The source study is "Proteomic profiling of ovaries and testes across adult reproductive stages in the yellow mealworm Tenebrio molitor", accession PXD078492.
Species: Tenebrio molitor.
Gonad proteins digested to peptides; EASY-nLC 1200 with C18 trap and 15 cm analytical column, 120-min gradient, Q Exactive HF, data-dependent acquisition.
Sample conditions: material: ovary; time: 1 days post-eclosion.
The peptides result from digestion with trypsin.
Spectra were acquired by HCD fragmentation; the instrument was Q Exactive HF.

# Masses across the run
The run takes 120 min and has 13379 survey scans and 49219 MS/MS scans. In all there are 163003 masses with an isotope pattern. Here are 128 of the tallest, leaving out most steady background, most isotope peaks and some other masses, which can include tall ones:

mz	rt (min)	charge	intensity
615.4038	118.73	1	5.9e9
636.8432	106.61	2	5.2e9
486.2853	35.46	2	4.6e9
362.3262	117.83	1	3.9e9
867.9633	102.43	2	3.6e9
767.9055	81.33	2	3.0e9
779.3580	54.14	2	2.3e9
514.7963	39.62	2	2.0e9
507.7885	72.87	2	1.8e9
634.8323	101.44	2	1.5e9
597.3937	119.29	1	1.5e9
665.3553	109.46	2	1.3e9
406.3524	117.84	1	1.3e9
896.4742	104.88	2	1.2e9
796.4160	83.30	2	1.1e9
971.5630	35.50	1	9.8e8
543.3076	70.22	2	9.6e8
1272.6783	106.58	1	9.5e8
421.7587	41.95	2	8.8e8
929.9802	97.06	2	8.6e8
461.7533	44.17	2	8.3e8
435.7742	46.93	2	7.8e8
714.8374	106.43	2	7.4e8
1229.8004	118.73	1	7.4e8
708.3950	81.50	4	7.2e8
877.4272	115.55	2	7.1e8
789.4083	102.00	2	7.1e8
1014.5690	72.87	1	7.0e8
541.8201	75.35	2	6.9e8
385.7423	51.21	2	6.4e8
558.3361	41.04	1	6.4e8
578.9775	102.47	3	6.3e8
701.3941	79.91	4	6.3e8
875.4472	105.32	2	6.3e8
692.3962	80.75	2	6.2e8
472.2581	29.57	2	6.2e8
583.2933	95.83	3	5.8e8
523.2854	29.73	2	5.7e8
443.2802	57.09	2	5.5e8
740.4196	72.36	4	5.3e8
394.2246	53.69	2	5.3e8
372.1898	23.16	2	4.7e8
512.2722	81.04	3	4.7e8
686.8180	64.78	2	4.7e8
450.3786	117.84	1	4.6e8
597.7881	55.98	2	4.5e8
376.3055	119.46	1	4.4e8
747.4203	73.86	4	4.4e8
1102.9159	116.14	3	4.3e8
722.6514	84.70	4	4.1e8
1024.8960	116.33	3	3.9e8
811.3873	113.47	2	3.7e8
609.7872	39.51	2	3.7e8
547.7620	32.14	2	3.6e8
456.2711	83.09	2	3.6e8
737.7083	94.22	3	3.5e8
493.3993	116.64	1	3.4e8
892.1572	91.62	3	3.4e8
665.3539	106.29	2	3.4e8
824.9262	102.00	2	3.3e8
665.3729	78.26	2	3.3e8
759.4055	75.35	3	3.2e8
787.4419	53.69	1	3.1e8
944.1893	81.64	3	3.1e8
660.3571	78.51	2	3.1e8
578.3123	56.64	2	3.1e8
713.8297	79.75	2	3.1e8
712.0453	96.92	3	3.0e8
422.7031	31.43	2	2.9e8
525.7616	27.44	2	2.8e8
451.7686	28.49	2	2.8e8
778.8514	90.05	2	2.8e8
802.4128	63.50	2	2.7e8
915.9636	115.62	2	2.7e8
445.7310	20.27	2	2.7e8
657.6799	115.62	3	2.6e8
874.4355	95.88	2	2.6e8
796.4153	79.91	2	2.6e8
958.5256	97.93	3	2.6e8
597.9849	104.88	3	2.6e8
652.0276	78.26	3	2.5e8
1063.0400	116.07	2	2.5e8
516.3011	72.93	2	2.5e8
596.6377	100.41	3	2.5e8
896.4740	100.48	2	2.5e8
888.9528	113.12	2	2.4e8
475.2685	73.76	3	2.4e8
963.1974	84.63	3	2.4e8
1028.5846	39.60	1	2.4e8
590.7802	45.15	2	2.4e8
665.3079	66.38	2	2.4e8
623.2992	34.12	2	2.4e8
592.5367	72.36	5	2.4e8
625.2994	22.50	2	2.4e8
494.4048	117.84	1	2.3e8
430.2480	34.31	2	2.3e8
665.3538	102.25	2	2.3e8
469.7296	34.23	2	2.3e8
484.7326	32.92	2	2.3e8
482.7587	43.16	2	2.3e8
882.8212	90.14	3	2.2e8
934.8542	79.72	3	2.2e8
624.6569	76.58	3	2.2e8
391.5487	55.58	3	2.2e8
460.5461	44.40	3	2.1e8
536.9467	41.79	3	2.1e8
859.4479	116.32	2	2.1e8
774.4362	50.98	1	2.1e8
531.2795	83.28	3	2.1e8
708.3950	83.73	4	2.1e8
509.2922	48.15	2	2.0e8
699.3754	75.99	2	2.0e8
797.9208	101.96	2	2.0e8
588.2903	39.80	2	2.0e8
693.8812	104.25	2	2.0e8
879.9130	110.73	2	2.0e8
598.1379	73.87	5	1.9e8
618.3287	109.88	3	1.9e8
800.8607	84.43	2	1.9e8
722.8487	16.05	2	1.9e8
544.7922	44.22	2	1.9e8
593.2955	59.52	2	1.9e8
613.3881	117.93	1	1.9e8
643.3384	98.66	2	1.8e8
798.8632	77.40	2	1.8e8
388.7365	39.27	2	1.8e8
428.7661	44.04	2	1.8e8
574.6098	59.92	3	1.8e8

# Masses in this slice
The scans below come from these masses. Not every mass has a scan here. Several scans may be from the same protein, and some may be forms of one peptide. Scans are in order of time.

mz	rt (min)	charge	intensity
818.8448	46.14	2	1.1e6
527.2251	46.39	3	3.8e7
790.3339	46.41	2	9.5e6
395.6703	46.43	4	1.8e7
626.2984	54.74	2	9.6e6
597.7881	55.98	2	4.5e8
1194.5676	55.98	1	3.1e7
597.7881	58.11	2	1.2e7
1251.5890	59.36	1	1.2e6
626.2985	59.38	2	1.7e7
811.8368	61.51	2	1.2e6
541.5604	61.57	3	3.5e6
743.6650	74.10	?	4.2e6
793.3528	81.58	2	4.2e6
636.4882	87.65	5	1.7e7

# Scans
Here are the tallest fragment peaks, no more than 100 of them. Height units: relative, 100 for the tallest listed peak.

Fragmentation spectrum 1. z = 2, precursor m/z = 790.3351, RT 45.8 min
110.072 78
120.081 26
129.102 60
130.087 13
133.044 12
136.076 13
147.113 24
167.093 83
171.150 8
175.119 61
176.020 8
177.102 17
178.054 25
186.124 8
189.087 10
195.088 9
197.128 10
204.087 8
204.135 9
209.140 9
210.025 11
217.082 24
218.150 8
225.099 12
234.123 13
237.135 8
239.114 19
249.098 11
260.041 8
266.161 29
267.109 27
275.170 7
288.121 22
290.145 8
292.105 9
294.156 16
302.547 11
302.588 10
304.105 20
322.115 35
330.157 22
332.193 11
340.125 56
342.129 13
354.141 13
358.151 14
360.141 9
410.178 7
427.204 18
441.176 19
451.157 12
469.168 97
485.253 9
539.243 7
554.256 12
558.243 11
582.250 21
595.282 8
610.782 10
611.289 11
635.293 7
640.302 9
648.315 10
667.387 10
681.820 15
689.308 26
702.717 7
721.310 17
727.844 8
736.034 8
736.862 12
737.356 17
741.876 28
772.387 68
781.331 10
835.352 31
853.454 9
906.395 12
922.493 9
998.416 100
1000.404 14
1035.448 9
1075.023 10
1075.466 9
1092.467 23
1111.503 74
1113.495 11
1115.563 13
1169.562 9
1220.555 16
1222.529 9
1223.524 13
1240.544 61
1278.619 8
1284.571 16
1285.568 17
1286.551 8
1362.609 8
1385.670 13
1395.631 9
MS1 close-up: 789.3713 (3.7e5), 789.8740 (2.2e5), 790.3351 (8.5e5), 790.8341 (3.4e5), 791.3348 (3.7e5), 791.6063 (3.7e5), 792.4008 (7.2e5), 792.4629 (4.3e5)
Sequence: DSHEIYNYMHDR (0.99)
Annotation:
175.119 y1
290.145 y2
427.204 y3
558.243 y4
721.310 y5
835.352 y6
998.416 y7
1111.503 y8
1240.544 y9
689.308 y10++
340.125 b3
469.168 b4
582.250 b5
410.178 y3-NH3
1222.529 y9-H2O
1223.524 y9-NH3
322.115 b3-H2O
451.157 b4-H2O
441.176 a4
554.256 a5
781.331 p-H2O++
354.141 internal-SHE
110.072 H immonium
136.076 Y immonium

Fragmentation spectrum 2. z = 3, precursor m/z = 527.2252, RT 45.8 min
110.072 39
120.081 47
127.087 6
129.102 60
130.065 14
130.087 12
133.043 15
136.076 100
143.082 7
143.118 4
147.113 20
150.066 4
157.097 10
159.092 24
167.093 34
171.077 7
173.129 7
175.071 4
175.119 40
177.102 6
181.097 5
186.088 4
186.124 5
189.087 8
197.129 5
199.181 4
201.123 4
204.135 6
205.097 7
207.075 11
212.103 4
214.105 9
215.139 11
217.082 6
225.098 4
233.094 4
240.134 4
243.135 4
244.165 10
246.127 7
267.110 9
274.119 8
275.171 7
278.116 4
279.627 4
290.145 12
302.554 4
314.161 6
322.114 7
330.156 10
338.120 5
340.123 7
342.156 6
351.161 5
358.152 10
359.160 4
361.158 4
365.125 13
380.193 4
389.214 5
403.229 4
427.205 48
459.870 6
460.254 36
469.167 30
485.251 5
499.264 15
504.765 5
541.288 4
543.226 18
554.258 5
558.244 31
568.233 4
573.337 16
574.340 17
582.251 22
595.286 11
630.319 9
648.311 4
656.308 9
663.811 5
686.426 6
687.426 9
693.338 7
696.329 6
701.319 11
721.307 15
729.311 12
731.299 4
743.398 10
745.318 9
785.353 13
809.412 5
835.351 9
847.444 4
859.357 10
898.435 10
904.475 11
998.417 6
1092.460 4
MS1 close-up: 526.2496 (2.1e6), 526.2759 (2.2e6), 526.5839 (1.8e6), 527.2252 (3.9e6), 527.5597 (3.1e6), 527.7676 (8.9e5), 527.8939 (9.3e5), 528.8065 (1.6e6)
The same neutral mass as scan 1, at another charge and at about the same time. The peaks in common include scan 1's b5, y1, y2, y3, y4, y5, y6 and y7.
Sequence: DSHEIYNYMHDR (0.99)
Annotation:
175.119 y1
290.145 y2
427.205 y3
214.105 y3++
558.244 y4
279.627 y4++
721.307 y5
361.158 y5++
835.351 y6
998.417 y7
459.870 y10+++
340.123 b3
469.167 b4
582.251 b5
745.318 b6
859.357 b7
322.114 b3-H2O
568.233 b9-H2O++
175.071 a2
554.258 a5
380.193 internal-HEI
110.072 H immonium
136.076 Y immonium

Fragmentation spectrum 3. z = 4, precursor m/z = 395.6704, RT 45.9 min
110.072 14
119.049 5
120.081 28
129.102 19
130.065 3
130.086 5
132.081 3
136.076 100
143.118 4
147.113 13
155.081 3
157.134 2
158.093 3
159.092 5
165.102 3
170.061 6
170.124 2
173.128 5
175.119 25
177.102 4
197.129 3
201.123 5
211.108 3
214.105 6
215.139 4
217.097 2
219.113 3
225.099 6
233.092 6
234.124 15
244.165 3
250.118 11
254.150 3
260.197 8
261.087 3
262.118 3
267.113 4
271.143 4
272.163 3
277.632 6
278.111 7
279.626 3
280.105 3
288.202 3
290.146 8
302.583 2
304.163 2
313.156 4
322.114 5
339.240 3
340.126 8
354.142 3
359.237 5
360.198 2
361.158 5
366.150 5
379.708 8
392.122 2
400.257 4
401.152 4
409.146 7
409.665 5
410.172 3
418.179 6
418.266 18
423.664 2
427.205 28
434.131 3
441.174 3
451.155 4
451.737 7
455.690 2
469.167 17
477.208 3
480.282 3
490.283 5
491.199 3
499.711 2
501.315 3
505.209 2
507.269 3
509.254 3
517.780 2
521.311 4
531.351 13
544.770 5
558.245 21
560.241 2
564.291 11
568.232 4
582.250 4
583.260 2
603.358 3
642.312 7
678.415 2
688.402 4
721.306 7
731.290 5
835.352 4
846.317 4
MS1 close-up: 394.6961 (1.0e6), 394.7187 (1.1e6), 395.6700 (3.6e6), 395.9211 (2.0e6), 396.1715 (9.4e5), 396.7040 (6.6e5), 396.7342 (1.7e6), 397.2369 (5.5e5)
Same neutral mass as scan 2, in a different charge state and at about the same time. Shared peaks include that scan's y2, y3, y3++, y4, y4++, y5, y5++ and y6.
Sequence: DSHEIYNYMHDR (0.99)
Annotation:
175.119 y1
290.146 y2
427.205 y3
214.105 y3++
558.245 y4
279.626 y4++
721.306 y5
361.158 y5++
835.352 y6
418.179 y6++
499.711 y7++
340.126 b3
469.167 b4
582.250 b5
158.093 y1-NH3
409.665 y6-NH3++
491.199 y7-NH3++
322.114 b3-H2O
451.155 b4-H2O
568.232 b9-H2O++
441.174 a4
225.099 internal-SH
250.118 internal-YN-CO
278.111 internal-YN
354.142 internal-SHE
110.072 H immonium
136.076 Y immonium

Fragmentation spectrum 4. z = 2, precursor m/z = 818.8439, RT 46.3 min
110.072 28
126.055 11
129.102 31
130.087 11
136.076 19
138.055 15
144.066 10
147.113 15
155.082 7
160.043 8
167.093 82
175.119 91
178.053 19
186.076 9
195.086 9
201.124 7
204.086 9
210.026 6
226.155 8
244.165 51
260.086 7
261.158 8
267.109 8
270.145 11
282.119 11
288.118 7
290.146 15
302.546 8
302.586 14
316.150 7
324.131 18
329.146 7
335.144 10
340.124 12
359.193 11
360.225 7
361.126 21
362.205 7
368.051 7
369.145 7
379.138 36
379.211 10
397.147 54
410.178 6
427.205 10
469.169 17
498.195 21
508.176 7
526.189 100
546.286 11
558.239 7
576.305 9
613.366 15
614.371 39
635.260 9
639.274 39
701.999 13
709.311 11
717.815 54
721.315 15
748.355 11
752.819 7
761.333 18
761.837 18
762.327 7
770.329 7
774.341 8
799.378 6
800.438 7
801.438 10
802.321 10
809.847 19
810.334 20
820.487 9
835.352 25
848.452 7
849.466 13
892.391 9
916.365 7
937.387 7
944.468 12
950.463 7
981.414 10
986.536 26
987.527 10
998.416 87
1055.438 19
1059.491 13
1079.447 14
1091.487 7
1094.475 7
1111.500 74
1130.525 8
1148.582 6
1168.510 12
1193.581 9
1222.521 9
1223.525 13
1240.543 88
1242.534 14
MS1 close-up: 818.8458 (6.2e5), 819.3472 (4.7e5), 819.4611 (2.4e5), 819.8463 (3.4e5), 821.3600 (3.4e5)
Against scan 1, this peptide measures about 57.02 Da heavier. The peaks in common include scan 1's y1, y2, y3, y5, y6, y7, y8 and y9. Moved by the same mass, divided by the ion's charge: scan 1's b3 to 397.147, b4 to 526.189, b5 to 639.274, y10++ to 717.815.
Sequence: DSH[Carbamidomethyl]EIYNYMHDR (0.70)
Annotation:
175.119 y1
290.146 y2
427.205 y3
721.315 y5
835.352 y6
998.416 y7
1111.500 y8
1240.543 y9
717.815 y10++
761.333 y11++
397.147 b3
526.189 b4
639.274 b5
1079.447 b8
410.178 y3-NH3
1094.475 y8-NH3
1222.521 y9-H2O
1223.525 y9-NH3
752.819 y11-NH3++
379.138 b3-H2O
508.176 b4-H2O
498.195 a4
809.847 p-H2O++
810.334 p-NH3++
282.119 internal-SH[Carbamidomethyl]
324.131 internal-H[Carbamidomethyl]E
110.072 H immonium
136.076 Y immonium
761.837 y11++ M+1

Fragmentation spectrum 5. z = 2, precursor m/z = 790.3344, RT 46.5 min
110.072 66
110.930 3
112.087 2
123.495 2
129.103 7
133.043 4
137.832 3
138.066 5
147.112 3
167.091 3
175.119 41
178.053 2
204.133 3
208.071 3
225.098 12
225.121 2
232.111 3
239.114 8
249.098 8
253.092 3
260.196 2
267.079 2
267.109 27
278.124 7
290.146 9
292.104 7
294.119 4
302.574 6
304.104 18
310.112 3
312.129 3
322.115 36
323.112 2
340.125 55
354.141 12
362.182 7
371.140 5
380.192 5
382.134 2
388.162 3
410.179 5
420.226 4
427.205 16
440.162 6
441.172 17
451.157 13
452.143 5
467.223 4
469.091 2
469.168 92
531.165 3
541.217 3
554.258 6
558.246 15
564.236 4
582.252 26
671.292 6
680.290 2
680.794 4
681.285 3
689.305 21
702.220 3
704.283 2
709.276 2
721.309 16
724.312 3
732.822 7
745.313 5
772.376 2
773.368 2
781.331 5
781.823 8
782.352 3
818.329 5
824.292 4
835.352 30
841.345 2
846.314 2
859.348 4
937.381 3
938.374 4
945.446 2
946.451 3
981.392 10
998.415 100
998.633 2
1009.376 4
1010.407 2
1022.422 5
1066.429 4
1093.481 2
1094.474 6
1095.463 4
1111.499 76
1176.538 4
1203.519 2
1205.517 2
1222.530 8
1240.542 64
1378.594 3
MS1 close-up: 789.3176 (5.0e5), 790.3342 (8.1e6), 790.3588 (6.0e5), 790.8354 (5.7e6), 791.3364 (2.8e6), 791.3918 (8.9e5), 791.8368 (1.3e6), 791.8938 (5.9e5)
Same neutral mass as scan 2, at another charge. Recurring here: scan 2's b6, y1, y2, y3, y4, y5, y6 and y7.
Sequence: DSHEIYNYMHDR (0.99)
Annotation:
175.119 y1
290.146 y2
427.205 y3
558.246 y4
721.309 y5
835.352 y6
998.415 y7
1111.499 y8
1240.542 y9
689.305 y10++
732.822 y11++
340.125 b3
469.168 b4
582.252 b5
745.313 b6
1022.422 b8
410.179 y3-NH3
541.217 y4-NH3
704.283 y5-NH3
818.329 y6-NH3
981.392 y7-NH3
1093.481 y8-H2O
1094.474 y8-NH3
1222.530 y9-H2O
680.794 y10-NH3++
724.312 y11-NH3++
322.115 b3-H2O
451.157 b4-H2O
564.236 b5-H2O
841.345 b7-H2O
312.129 a3
441.172 a4
554.258 a5
781.331 p-H2O++
781.823 p-NH3++
225.098 internal-SH
239.114 internal-HE-CO
249.098 internal-HE-H2O
253.092 internal-HD
267.109 internal-HE
354.141 internal-SHE
362.182 internal-HEI-H2O
380.192 internal-HEI
467.223 internal-SHEI
110.072 H immonium
112.087 R-NH3 immonium

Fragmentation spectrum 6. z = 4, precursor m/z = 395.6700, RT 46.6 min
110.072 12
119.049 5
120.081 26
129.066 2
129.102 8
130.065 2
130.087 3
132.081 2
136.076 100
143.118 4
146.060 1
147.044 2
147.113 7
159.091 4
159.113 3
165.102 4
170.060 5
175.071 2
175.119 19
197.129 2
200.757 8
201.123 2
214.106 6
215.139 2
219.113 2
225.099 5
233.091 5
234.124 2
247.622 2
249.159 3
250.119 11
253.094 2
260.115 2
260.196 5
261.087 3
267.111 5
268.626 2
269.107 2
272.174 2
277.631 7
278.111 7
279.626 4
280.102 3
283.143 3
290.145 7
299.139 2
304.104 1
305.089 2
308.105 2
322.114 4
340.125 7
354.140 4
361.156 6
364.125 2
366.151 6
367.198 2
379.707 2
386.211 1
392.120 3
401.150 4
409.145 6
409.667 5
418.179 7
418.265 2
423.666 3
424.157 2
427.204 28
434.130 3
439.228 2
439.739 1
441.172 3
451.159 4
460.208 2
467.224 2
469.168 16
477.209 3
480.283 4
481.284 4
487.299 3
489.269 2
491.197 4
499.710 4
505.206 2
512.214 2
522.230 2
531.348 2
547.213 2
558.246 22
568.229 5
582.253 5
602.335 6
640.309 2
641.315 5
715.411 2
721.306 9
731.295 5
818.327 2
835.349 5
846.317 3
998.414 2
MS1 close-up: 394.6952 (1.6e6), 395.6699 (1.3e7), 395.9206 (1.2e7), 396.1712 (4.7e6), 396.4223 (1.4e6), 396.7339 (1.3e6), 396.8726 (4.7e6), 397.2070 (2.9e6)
Same precursor as scan 3. Shared peaks include scan 3's y3++, y4, y4++, y5, y5++, y6, y6++ and y7++.
Sequence: DSHEIYNYMHDR (0.99)
Annotation:
175.119 y1
290.145 y2
427.204 y3
214.106 y3++
558.246 y4
279.626 y4++
721.306 y5
361.156 y5++
835.349 y6
418.179 y6++
998.414 y7
499.710 y7++
340.125 b3
469.168 b4
582.253 b5
818.327 y6-NH3
409.667 y6-NH3++
491.197 y7-NH3++
322.114 b3-H2O
451.159 b4-H2O
568.229 b9-H2O++
175.071 a2
441.172 a4
225.099 internal-SH
250.119 internal-YN-CO
253.094 internal-HD
269.107 internal-MH
278.111 internal-YN
354.140 internal-SHE
467.224 internal-SHEI
110.072 H immonium
136.076 Y immonium

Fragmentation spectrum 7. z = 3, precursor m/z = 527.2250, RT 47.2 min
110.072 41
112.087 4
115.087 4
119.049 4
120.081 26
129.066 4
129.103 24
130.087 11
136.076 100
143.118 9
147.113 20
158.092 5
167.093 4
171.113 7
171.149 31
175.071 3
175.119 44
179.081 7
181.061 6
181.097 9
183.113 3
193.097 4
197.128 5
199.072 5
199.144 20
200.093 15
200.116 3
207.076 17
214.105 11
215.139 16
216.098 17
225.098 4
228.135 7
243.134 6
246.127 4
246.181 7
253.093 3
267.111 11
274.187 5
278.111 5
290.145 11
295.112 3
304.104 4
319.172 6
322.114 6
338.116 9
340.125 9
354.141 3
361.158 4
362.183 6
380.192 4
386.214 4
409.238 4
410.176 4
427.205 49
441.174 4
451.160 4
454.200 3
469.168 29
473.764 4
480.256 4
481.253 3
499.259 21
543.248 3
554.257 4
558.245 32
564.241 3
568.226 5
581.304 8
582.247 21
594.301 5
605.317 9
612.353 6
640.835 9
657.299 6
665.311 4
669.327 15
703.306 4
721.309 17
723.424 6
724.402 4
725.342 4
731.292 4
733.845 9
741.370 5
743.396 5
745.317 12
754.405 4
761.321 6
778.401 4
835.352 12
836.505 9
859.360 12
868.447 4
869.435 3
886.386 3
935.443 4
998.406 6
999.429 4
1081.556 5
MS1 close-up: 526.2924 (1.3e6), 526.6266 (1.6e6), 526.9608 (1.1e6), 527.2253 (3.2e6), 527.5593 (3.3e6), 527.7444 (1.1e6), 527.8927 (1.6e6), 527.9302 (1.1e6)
The same precursor as scan 2. The peaks in common include that scan's y2, y3, y3++, y4, y5, y5++, y6 and y7.
Sequence: DSHEIYNYMHDR (0.99)
Annotation:
175.119 y1
290.145 y2
427.205 y3
214.105 y3++
558.245 y4
721.309 y5
361.158 y5++
835.352 y6
998.406 y7
340.125 b3
469.168 b4
582.247 b5
745.317 b6
859.360 b7
158.092 y1-NH3
410.176 y3-NH3
322.114 b3-H2O
451.160 b4-H2O
564.241 b5-H2O
568.226 b9-H2O++
175.071 a2
441.174 a4
554.257 a5
215.139 internal-EI-CO
225.098 internal-SH
243.134 internal-EI
253.093 internal-HD
267.111 internal-HE
278.111 internal-YN
295.112 internal-YM
354.141 internal-SHE
362.183 internal-HEI-H2O
380.192 internal-HEI
110.072 H immonium
112.087 R-NH3 immonium
136.076 Y immonium

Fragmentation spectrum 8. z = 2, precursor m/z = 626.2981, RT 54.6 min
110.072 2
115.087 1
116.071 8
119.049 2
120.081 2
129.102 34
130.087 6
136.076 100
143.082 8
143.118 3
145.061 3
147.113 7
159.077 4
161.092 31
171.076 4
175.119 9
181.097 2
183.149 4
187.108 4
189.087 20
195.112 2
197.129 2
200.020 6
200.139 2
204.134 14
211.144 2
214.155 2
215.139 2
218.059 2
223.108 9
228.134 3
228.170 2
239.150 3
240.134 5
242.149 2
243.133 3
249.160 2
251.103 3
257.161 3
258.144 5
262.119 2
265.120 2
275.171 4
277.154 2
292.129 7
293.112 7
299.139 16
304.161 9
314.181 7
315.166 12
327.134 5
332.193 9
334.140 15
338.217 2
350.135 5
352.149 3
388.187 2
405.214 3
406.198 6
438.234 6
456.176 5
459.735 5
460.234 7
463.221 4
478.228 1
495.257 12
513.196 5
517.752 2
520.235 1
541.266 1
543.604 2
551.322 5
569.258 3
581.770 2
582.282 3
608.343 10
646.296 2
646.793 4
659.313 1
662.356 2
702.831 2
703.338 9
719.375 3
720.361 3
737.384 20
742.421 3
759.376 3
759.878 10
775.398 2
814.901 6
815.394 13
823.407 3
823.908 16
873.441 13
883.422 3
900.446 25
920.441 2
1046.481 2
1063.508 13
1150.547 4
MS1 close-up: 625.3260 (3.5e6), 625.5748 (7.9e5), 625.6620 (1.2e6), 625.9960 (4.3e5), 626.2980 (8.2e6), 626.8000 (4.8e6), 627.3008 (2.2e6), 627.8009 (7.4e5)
Sequence: TSYYE[Carbamidomethyl]LYQK (0.25); alternatively TSYYELYQK[Carbamidomethyl] (0.10)
Same sequence; the site is what is uncertain.
Annotation, taking the likeliest candidate:
147.113 y1
275.171 y2
438.234 y3
551.322 y4
737.384 y5
900.446 y6
1063.508 y7
1150.547 y8
189.087 b2
352.149 b3
129.102 y1-H2O
130.087 y1-NH3
257.161 y2-H2O
258.144 y2-NH3
719.375 y5-H2O
720.361 y5-NH3
883.422 y6-NH3
1046.481 y7-NH3
171.076 b2-H2O
334.140 b3-H2O
161.092 a2
223.108 internal-SY-CO
249.160 internal-LY-CO
251.103 internal-SY
277.154 internal-LY
292.129 internal-YQ
299.139 internal-YY-CO
327.134 internal-YY
350.135 internal-YE[Carbamidomethyl]
405.214 internal-LYQ
463.221 internal-YE[Carbamidomethyl]L
513.196 internal-YYE[Carbamidomethyl]
136.076 Y immonium

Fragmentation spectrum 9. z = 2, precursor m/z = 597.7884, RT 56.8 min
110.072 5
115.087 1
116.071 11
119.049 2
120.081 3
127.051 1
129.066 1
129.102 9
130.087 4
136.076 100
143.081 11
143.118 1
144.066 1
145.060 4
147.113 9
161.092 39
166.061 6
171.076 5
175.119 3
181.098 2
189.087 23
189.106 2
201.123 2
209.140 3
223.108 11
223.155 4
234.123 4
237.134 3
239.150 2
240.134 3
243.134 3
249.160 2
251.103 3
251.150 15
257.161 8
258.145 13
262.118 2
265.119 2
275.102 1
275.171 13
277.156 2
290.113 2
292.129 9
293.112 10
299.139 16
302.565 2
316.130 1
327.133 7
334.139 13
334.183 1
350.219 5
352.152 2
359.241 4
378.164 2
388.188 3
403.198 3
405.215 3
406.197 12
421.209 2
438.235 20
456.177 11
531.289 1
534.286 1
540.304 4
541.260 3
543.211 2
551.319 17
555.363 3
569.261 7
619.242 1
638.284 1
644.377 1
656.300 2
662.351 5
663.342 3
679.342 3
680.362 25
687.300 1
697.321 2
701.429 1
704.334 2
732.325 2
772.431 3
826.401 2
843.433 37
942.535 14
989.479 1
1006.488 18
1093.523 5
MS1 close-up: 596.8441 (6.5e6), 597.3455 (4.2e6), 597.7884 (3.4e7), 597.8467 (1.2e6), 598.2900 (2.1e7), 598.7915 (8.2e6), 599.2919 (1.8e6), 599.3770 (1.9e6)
Sequence: TSYYELYQK (0.99)
Annotation:
147.113 y1
275.171 y2
438.235 y3
551.319 y4
680.362 y5
843.433 y6
1006.488 y7
1093.523 y8
189.087 b2
352.152 b3
129.102 y1-H2O
130.087 y1-NH3
257.161 y2-H2O
258.145 y2-NH3
421.209 y3-NH3
662.351 y5-H2O
826.401 y6-NH3
171.076 b2-H2O
334.139 b3-H2O
161.092 a2
223.108 internal-SY-CO
243.134 internal-EL
249.160 internal-LY-CO
251.103 internal-SY
265.119 internal-YE-CO
275.102 internal-YE-H2O
277.156 internal-LY
292.129 internal-YQ
293.112 internal-YE
299.139 internal-YY-CO
327.133 internal-YY
388.188 internal-YEL-H2O
405.215 internal-LYQ
406.197 internal-YEL
456.177 internal-YYE
543.211 internal-SYYE
569.261 internal-YYEL
136.076 Y immonium

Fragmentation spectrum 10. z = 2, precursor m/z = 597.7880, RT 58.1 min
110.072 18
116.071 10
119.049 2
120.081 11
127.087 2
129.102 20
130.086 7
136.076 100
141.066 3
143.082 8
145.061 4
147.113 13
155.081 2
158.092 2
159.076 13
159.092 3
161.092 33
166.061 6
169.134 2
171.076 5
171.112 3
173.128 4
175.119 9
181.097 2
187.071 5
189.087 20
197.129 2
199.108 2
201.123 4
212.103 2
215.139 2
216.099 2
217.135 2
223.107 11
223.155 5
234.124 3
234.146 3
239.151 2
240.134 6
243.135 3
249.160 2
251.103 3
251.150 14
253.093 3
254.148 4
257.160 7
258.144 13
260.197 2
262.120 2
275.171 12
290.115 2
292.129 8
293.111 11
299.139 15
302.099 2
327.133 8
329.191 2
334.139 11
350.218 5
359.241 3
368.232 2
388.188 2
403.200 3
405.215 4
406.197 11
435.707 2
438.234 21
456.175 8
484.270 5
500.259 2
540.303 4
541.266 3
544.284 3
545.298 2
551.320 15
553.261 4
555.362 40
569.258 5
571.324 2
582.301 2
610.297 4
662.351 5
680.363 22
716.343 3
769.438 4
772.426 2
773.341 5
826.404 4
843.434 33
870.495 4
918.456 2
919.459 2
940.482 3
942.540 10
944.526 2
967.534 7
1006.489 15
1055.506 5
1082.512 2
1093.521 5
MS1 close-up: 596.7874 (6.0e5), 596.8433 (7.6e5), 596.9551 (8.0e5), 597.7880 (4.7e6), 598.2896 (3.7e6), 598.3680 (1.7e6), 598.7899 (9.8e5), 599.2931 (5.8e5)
The same precursor as scan 9. The peaks in common include that scan's b2, y1, y2, y3, y4, y5, y7 and y8.
Sequence: TSYYELYQK (0.99)
Annotation:
147.113 y1
275.171 y2
438.234 y3
551.320 y4
680.363 y5
1006.489 y7
1093.521 y8
189.087 b2
129.102 y1-H2O
130.086 y1-NH3
257.160 y2-H2O
258.144 y2-NH3
662.351 y5-H2O
826.404 y6-NH3
171.076 b2-H2O
334.139 b3-H2O
161.092 a2
215.139 internal-EL-CO
223.107 internal-SY-CO
243.135 internal-EL
251.103 internal-SY
292.129 internal-YQ
293.111 internal-YE
299.139 internal-YY-CO
327.133 internal-YY
388.188 internal-YEL-H2O
405.215 internal-LYQ
406.197 internal-YEL
456.175 internal-YYE
569.258 internal-YYEL
136.076 Y immonium

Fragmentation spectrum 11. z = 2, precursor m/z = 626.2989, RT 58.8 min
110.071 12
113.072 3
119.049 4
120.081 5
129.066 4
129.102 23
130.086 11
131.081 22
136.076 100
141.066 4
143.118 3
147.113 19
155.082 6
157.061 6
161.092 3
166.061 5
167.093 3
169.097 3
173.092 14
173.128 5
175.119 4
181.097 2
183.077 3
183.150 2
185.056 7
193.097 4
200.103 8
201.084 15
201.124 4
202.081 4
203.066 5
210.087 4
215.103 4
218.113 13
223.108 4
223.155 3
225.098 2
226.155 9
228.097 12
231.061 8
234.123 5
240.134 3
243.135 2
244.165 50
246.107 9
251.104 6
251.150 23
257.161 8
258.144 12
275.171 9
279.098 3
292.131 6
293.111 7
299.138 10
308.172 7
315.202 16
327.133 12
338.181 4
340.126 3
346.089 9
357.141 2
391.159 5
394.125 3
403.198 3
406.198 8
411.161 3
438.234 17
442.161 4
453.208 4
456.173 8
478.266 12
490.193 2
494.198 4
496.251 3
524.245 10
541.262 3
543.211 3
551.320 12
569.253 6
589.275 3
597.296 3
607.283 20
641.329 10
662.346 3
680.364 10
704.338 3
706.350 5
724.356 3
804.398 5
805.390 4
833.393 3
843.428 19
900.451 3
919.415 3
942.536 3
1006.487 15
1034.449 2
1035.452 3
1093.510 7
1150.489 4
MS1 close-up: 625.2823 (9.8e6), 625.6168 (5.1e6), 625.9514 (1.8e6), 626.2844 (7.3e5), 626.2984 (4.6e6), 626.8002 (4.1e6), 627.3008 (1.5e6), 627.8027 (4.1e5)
Compared with scan 9, the neutral mass is about 57.02 Da heavier. Recurring here: scan 9's y1, y2, y3, y4, y5, y6, y7 and y8. Shifted by that mass: that scan's b2 to 246.107.
Sequence: [Carbamidomethyl]-TSYYELYQK (0.85)
Annotation:
147.113 y1
275.171 y2
438.234 y3
551.320 y4
680.364 y5
843.428 y6
1006.487 y7
1093.510 y8
246.107 b2
129.102 y1-H2O
130.086 y1-NH3
257.161 y2-H2O
258.144 y2-NH3
662.346 y5-H2O
228.097 b2-H2O
391.159 b3-H2O
131.081 a1
218.113 a2
406.198 internal-YEL
456.173 internal-YYE
543.211 internal-SYYE
136.076 Y immonium

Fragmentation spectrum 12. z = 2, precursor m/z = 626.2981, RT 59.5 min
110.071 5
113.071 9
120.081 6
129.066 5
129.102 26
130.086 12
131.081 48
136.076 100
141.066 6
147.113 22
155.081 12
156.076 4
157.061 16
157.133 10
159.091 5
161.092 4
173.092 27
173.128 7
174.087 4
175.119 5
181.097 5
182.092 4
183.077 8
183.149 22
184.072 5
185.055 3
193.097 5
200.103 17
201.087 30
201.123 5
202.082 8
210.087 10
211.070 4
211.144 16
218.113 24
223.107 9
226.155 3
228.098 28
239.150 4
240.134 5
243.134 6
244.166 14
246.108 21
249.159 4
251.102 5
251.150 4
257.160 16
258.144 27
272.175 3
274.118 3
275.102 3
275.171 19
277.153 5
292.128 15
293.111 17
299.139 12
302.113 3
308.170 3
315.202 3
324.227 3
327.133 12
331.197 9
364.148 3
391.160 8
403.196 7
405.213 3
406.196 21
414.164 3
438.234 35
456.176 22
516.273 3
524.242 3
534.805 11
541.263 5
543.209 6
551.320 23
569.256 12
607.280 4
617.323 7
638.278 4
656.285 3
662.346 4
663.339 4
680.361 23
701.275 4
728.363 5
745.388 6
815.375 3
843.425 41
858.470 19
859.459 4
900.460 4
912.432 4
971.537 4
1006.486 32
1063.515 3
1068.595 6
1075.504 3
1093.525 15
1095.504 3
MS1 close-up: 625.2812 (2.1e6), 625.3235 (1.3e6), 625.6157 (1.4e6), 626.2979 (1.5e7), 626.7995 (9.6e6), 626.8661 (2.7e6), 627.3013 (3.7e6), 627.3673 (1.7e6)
Same precursor as scan 11. The peaks in common include that scan's y1, y2, y3, y4, y5, y6, y7 and y8.
Sequence: [Carbamidomethyl]-TSYYELYQK (0.85)
Annotation:
147.113 y1
275.171 y2
438.234 y3
551.320 y4
680.361 y5
843.425 y6
1006.486 y7
1093.525 y8
246.108 b2
701.275 b5
129.102 y1-H2O
130.086 y1-NH3
257.160 y2-H2O
258.144 y2-NH3
662.346 y5-H2O
663.339 y5-NH3
1075.504 y8-H2O
228.098 b2-H2O
391.160 b3-H2O
131.081 a1
218.113 a2
223.107 internal-SY-CO
243.134 internal-EL
249.159 internal-LY-CO
251.102 internal-SY
275.102 internal-YE-H2O
277.153 internal-LY
292.128 internal-YQ
293.111 internal-YE
299.139 internal-YY-CO
327.133 internal-YY
405.213 internal-LYQ
406.196 internal-YEL
414.164 internal-SYY
456.176 internal-YYE
543.209 internal-SYYE
569.256 internal-YYEL
136.076 Y immonium

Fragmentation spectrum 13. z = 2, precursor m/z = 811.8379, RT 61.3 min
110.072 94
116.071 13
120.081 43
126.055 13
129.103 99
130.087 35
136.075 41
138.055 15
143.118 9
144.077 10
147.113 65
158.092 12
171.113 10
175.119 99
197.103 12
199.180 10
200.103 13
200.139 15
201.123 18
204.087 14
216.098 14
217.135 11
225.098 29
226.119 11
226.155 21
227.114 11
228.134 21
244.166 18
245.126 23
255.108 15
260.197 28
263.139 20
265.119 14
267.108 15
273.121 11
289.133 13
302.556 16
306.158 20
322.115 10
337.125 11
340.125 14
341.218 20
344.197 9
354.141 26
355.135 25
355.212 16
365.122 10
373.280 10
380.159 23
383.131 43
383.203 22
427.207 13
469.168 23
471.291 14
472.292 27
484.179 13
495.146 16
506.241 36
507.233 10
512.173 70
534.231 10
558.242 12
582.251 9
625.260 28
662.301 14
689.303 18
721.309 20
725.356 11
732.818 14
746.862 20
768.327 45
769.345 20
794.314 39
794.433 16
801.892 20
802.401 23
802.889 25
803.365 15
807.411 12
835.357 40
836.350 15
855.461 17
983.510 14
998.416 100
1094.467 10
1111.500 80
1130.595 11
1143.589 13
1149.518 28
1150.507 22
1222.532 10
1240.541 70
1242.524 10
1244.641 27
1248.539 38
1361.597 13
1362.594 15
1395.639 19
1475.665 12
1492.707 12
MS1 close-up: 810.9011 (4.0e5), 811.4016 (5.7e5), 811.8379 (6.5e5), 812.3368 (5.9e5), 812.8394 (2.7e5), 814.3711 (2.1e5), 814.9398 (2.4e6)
Compared with scan 1, the neutral mass is about 43.01 Da heavier. The peaks in common include that scan's y3, y4, y5, y6, y7, y8, y9 and y10++. Shifted by that mass: that scan's b3 to 383.131, b4 to 512.173, b5 to 625.260.
Sequence: [Carbamyl]-DSHEIYNYMHDR (0.85)
Annotation:
175.119 y1
427.207 y3
558.242 y4
721.309 y5
835.357 y6
998.416 y7
1111.500 y8
1240.541 y9
689.303 y10++
732.818 y11++
383.131 b3
512.173 b4
625.260 b5
158.092 y1-NH3
273.121 y2-NH3
1094.467 y8-NH3
1222.532 y9-H2O
365.122 b3-H2O
355.135 a3
484.179 a4
354.141 internal-SHE
110.072 H immonium
136.075 Y immonium

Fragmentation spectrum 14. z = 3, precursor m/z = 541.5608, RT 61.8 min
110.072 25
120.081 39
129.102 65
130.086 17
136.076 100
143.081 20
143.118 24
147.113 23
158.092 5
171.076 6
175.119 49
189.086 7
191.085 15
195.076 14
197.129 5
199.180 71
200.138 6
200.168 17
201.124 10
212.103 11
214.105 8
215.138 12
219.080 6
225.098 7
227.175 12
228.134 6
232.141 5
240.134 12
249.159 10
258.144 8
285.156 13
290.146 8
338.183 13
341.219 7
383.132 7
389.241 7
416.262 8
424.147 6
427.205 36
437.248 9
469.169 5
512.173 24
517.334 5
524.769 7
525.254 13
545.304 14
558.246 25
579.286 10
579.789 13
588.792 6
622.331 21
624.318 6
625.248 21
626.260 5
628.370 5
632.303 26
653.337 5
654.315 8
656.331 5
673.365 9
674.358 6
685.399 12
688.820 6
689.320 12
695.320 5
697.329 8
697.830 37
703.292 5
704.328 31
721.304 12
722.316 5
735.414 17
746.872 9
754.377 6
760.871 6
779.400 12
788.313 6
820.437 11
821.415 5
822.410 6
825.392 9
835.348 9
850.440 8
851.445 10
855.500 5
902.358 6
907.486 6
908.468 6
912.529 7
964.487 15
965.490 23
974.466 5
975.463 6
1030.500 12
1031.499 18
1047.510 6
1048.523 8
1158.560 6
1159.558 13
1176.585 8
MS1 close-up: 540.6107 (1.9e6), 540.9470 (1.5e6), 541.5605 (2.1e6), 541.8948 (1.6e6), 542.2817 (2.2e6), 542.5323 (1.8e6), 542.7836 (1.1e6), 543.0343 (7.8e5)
Same neutral mass as scan 13, in a different charge state. Shared peaks include scan 13's b3, b4, b5, y1, y3, y4, y5 and y6.
Sequence: [Carbamyl]-DSHEIYNYMHDR (0.60)
Annotation:
175.119 y1
290.146 y2
427.205 y3
214.105 y3++
558.246 y4
721.304 y5
835.348 y6
383.132 b3
512.173 b4
625.248 b5
788.313 b6
902.358 b7
158.092 y1-NH3
703.292 y5-H2O
110.072 H immonium
136.076 Y immonium

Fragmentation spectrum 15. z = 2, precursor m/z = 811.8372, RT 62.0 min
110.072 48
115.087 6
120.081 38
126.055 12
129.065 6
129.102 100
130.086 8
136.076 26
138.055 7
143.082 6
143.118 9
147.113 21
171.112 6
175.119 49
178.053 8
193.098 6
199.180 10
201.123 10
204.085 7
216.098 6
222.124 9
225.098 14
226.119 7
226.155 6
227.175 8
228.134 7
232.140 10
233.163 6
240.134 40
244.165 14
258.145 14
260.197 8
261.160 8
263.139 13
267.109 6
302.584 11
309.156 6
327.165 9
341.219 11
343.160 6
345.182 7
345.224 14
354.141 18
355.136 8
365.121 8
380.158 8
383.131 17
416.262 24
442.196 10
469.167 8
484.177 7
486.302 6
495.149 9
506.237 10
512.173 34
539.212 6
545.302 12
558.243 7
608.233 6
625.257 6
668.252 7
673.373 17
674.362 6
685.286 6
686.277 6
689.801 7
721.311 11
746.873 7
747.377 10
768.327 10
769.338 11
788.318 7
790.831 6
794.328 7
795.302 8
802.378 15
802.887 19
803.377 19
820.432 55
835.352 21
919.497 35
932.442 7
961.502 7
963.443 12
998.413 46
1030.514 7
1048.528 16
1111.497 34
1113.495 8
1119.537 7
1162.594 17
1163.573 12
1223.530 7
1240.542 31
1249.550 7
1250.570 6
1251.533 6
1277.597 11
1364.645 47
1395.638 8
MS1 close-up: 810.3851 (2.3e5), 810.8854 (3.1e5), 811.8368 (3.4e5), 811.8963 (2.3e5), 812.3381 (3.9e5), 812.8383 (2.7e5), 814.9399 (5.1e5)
Same precursor as scan 13. Shared peaks include scan 13's b5, y1, y4, y5, y6, y7, y8 and y9.
Sequence: [Carbamyl]-DSHEIYNYMHDR (0.55)
Annotation:
175.119 y1
558.243 y4
721.311 y5
835.352 y6
998.413 y7
1111.497 y8
1240.542 y9
383.131 b3
512.173 b4
625.257 b5
788.318 b6
365.121 b3-H2O
355.136 a3
484.177 a4
354.141 internal-SHE
110.072 H immonium
136.076 Y immonium

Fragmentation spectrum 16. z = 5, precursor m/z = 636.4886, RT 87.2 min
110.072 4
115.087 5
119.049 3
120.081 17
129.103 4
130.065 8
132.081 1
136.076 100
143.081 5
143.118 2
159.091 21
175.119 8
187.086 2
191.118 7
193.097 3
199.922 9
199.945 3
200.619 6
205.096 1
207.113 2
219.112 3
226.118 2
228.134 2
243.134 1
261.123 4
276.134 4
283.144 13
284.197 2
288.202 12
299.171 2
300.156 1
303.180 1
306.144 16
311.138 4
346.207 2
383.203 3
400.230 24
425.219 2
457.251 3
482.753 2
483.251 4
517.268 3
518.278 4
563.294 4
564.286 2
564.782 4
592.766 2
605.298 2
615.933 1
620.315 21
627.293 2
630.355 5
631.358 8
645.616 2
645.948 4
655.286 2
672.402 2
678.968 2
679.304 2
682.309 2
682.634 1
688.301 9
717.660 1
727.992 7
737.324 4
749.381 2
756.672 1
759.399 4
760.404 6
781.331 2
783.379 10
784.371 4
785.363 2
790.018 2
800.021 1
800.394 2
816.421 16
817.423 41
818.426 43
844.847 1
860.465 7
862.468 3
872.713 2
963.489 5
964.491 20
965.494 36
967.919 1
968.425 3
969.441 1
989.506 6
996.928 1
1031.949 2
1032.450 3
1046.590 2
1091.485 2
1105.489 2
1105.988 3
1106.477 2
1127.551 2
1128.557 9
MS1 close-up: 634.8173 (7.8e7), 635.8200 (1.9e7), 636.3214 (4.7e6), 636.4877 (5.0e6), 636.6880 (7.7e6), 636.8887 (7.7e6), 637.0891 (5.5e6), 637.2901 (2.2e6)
Sequence: AFGVHDQSHSFQFHH[Carbamidomethyl]DQFWYGYPQR (0.20); alternatively AFGVHDQSH[Carbamidomethyl]SFQFHHDQFWYGYPQR (0.20); alternatively AFGVHDQSHSFQFH[Carbamidomethyl]HDQFWYGYPQR (0.20); alternatively AFGVHDQSHSFQFHHD[Carbamidomethyl]QFWYGYPQR (0.10)
Same sequence; the site is what is uncertain.
Annotation, taking the likeliest candidate:
175.119 y1
303.180 y2
400.230 y3
200.619 y3++
563.294 y4
620.315 y5
783.379 y6
968.425 y22+++
219.112 b2
276.134 b3
627.293 b6
967.919 b16++
645.616 b16+++
1031.949 b17++
688.301 b17+++
1105.489 b18++
737.324 b18+++
872.713 b21+++
383.203 y3-NH3
1091.485 y16-H2O++
191.118 a2
110.072 H immonium
120.081 F immonium
136.076 Y immonium
159.091 W immonium
645.948 b16+++ M+1
1032.450 b17++ M+1
1105.988 b18++ M+1

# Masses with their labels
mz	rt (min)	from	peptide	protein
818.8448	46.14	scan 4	DSH[Carbamidomethyl]EIYNYMHDR (uncertain)	Hexamerin 2 (Q95PI7), if the peptide is right
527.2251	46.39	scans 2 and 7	DSHEIYNYMHDR	Hexamerin 2 (Q95PI7)
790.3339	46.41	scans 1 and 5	DSHEIYNYMHDR	Hexamerin 2 (Q95PI7)
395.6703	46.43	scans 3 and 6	DSHEIYNYMHDR	Hexamerin 2 (Q95PI7)
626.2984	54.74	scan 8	TSYYE[Carbamidomethyl]LYQK (only a guess)	Hexamerin 2 (Q95PI7), if the peptide is right
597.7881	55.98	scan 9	TSYYELYQK	Hexamerin 2 (Q95PI7)
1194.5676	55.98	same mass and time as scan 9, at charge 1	TSYYELYQK	Hexamerin 2 (Q95PI7)
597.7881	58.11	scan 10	TSYYELYQK	Hexamerin 2 (Q95PI7)
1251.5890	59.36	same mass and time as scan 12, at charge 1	[Carbamidomethyl]-TSYYELYQK	Hexamerin 2 (Q95PI7)
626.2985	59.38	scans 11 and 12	[Carbamidomethyl]-TSYYELYQK	Hexamerin 2 (Q95PI7)
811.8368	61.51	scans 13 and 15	[Carbamyl]-DSHEIYNYMHDR	Hexamerin 2 (Q95PI7)
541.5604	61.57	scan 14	[Carbamyl]-DSHEIYNYMHDR (uncertain)	Hexamerin 2 (Q95PI7), if the peptide is right
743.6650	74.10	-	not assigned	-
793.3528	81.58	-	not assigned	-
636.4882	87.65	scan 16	AFGVHDQSHSFQFHH[Carbamidomethyl]DQFWYGYPQR (only a guess)	Hexamerin 2 (Q95PI7), if the peptide is right

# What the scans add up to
- Scans 1, 2, 3, 5, 6, 7, 9, 10, 11, 12 and 13: 2 peptides of Hexamerin 2 (Q95PI7). These scans cover residues 562-582 of its 702 residues. Scans 4, 8, 14, 15 and 16 may belong here too.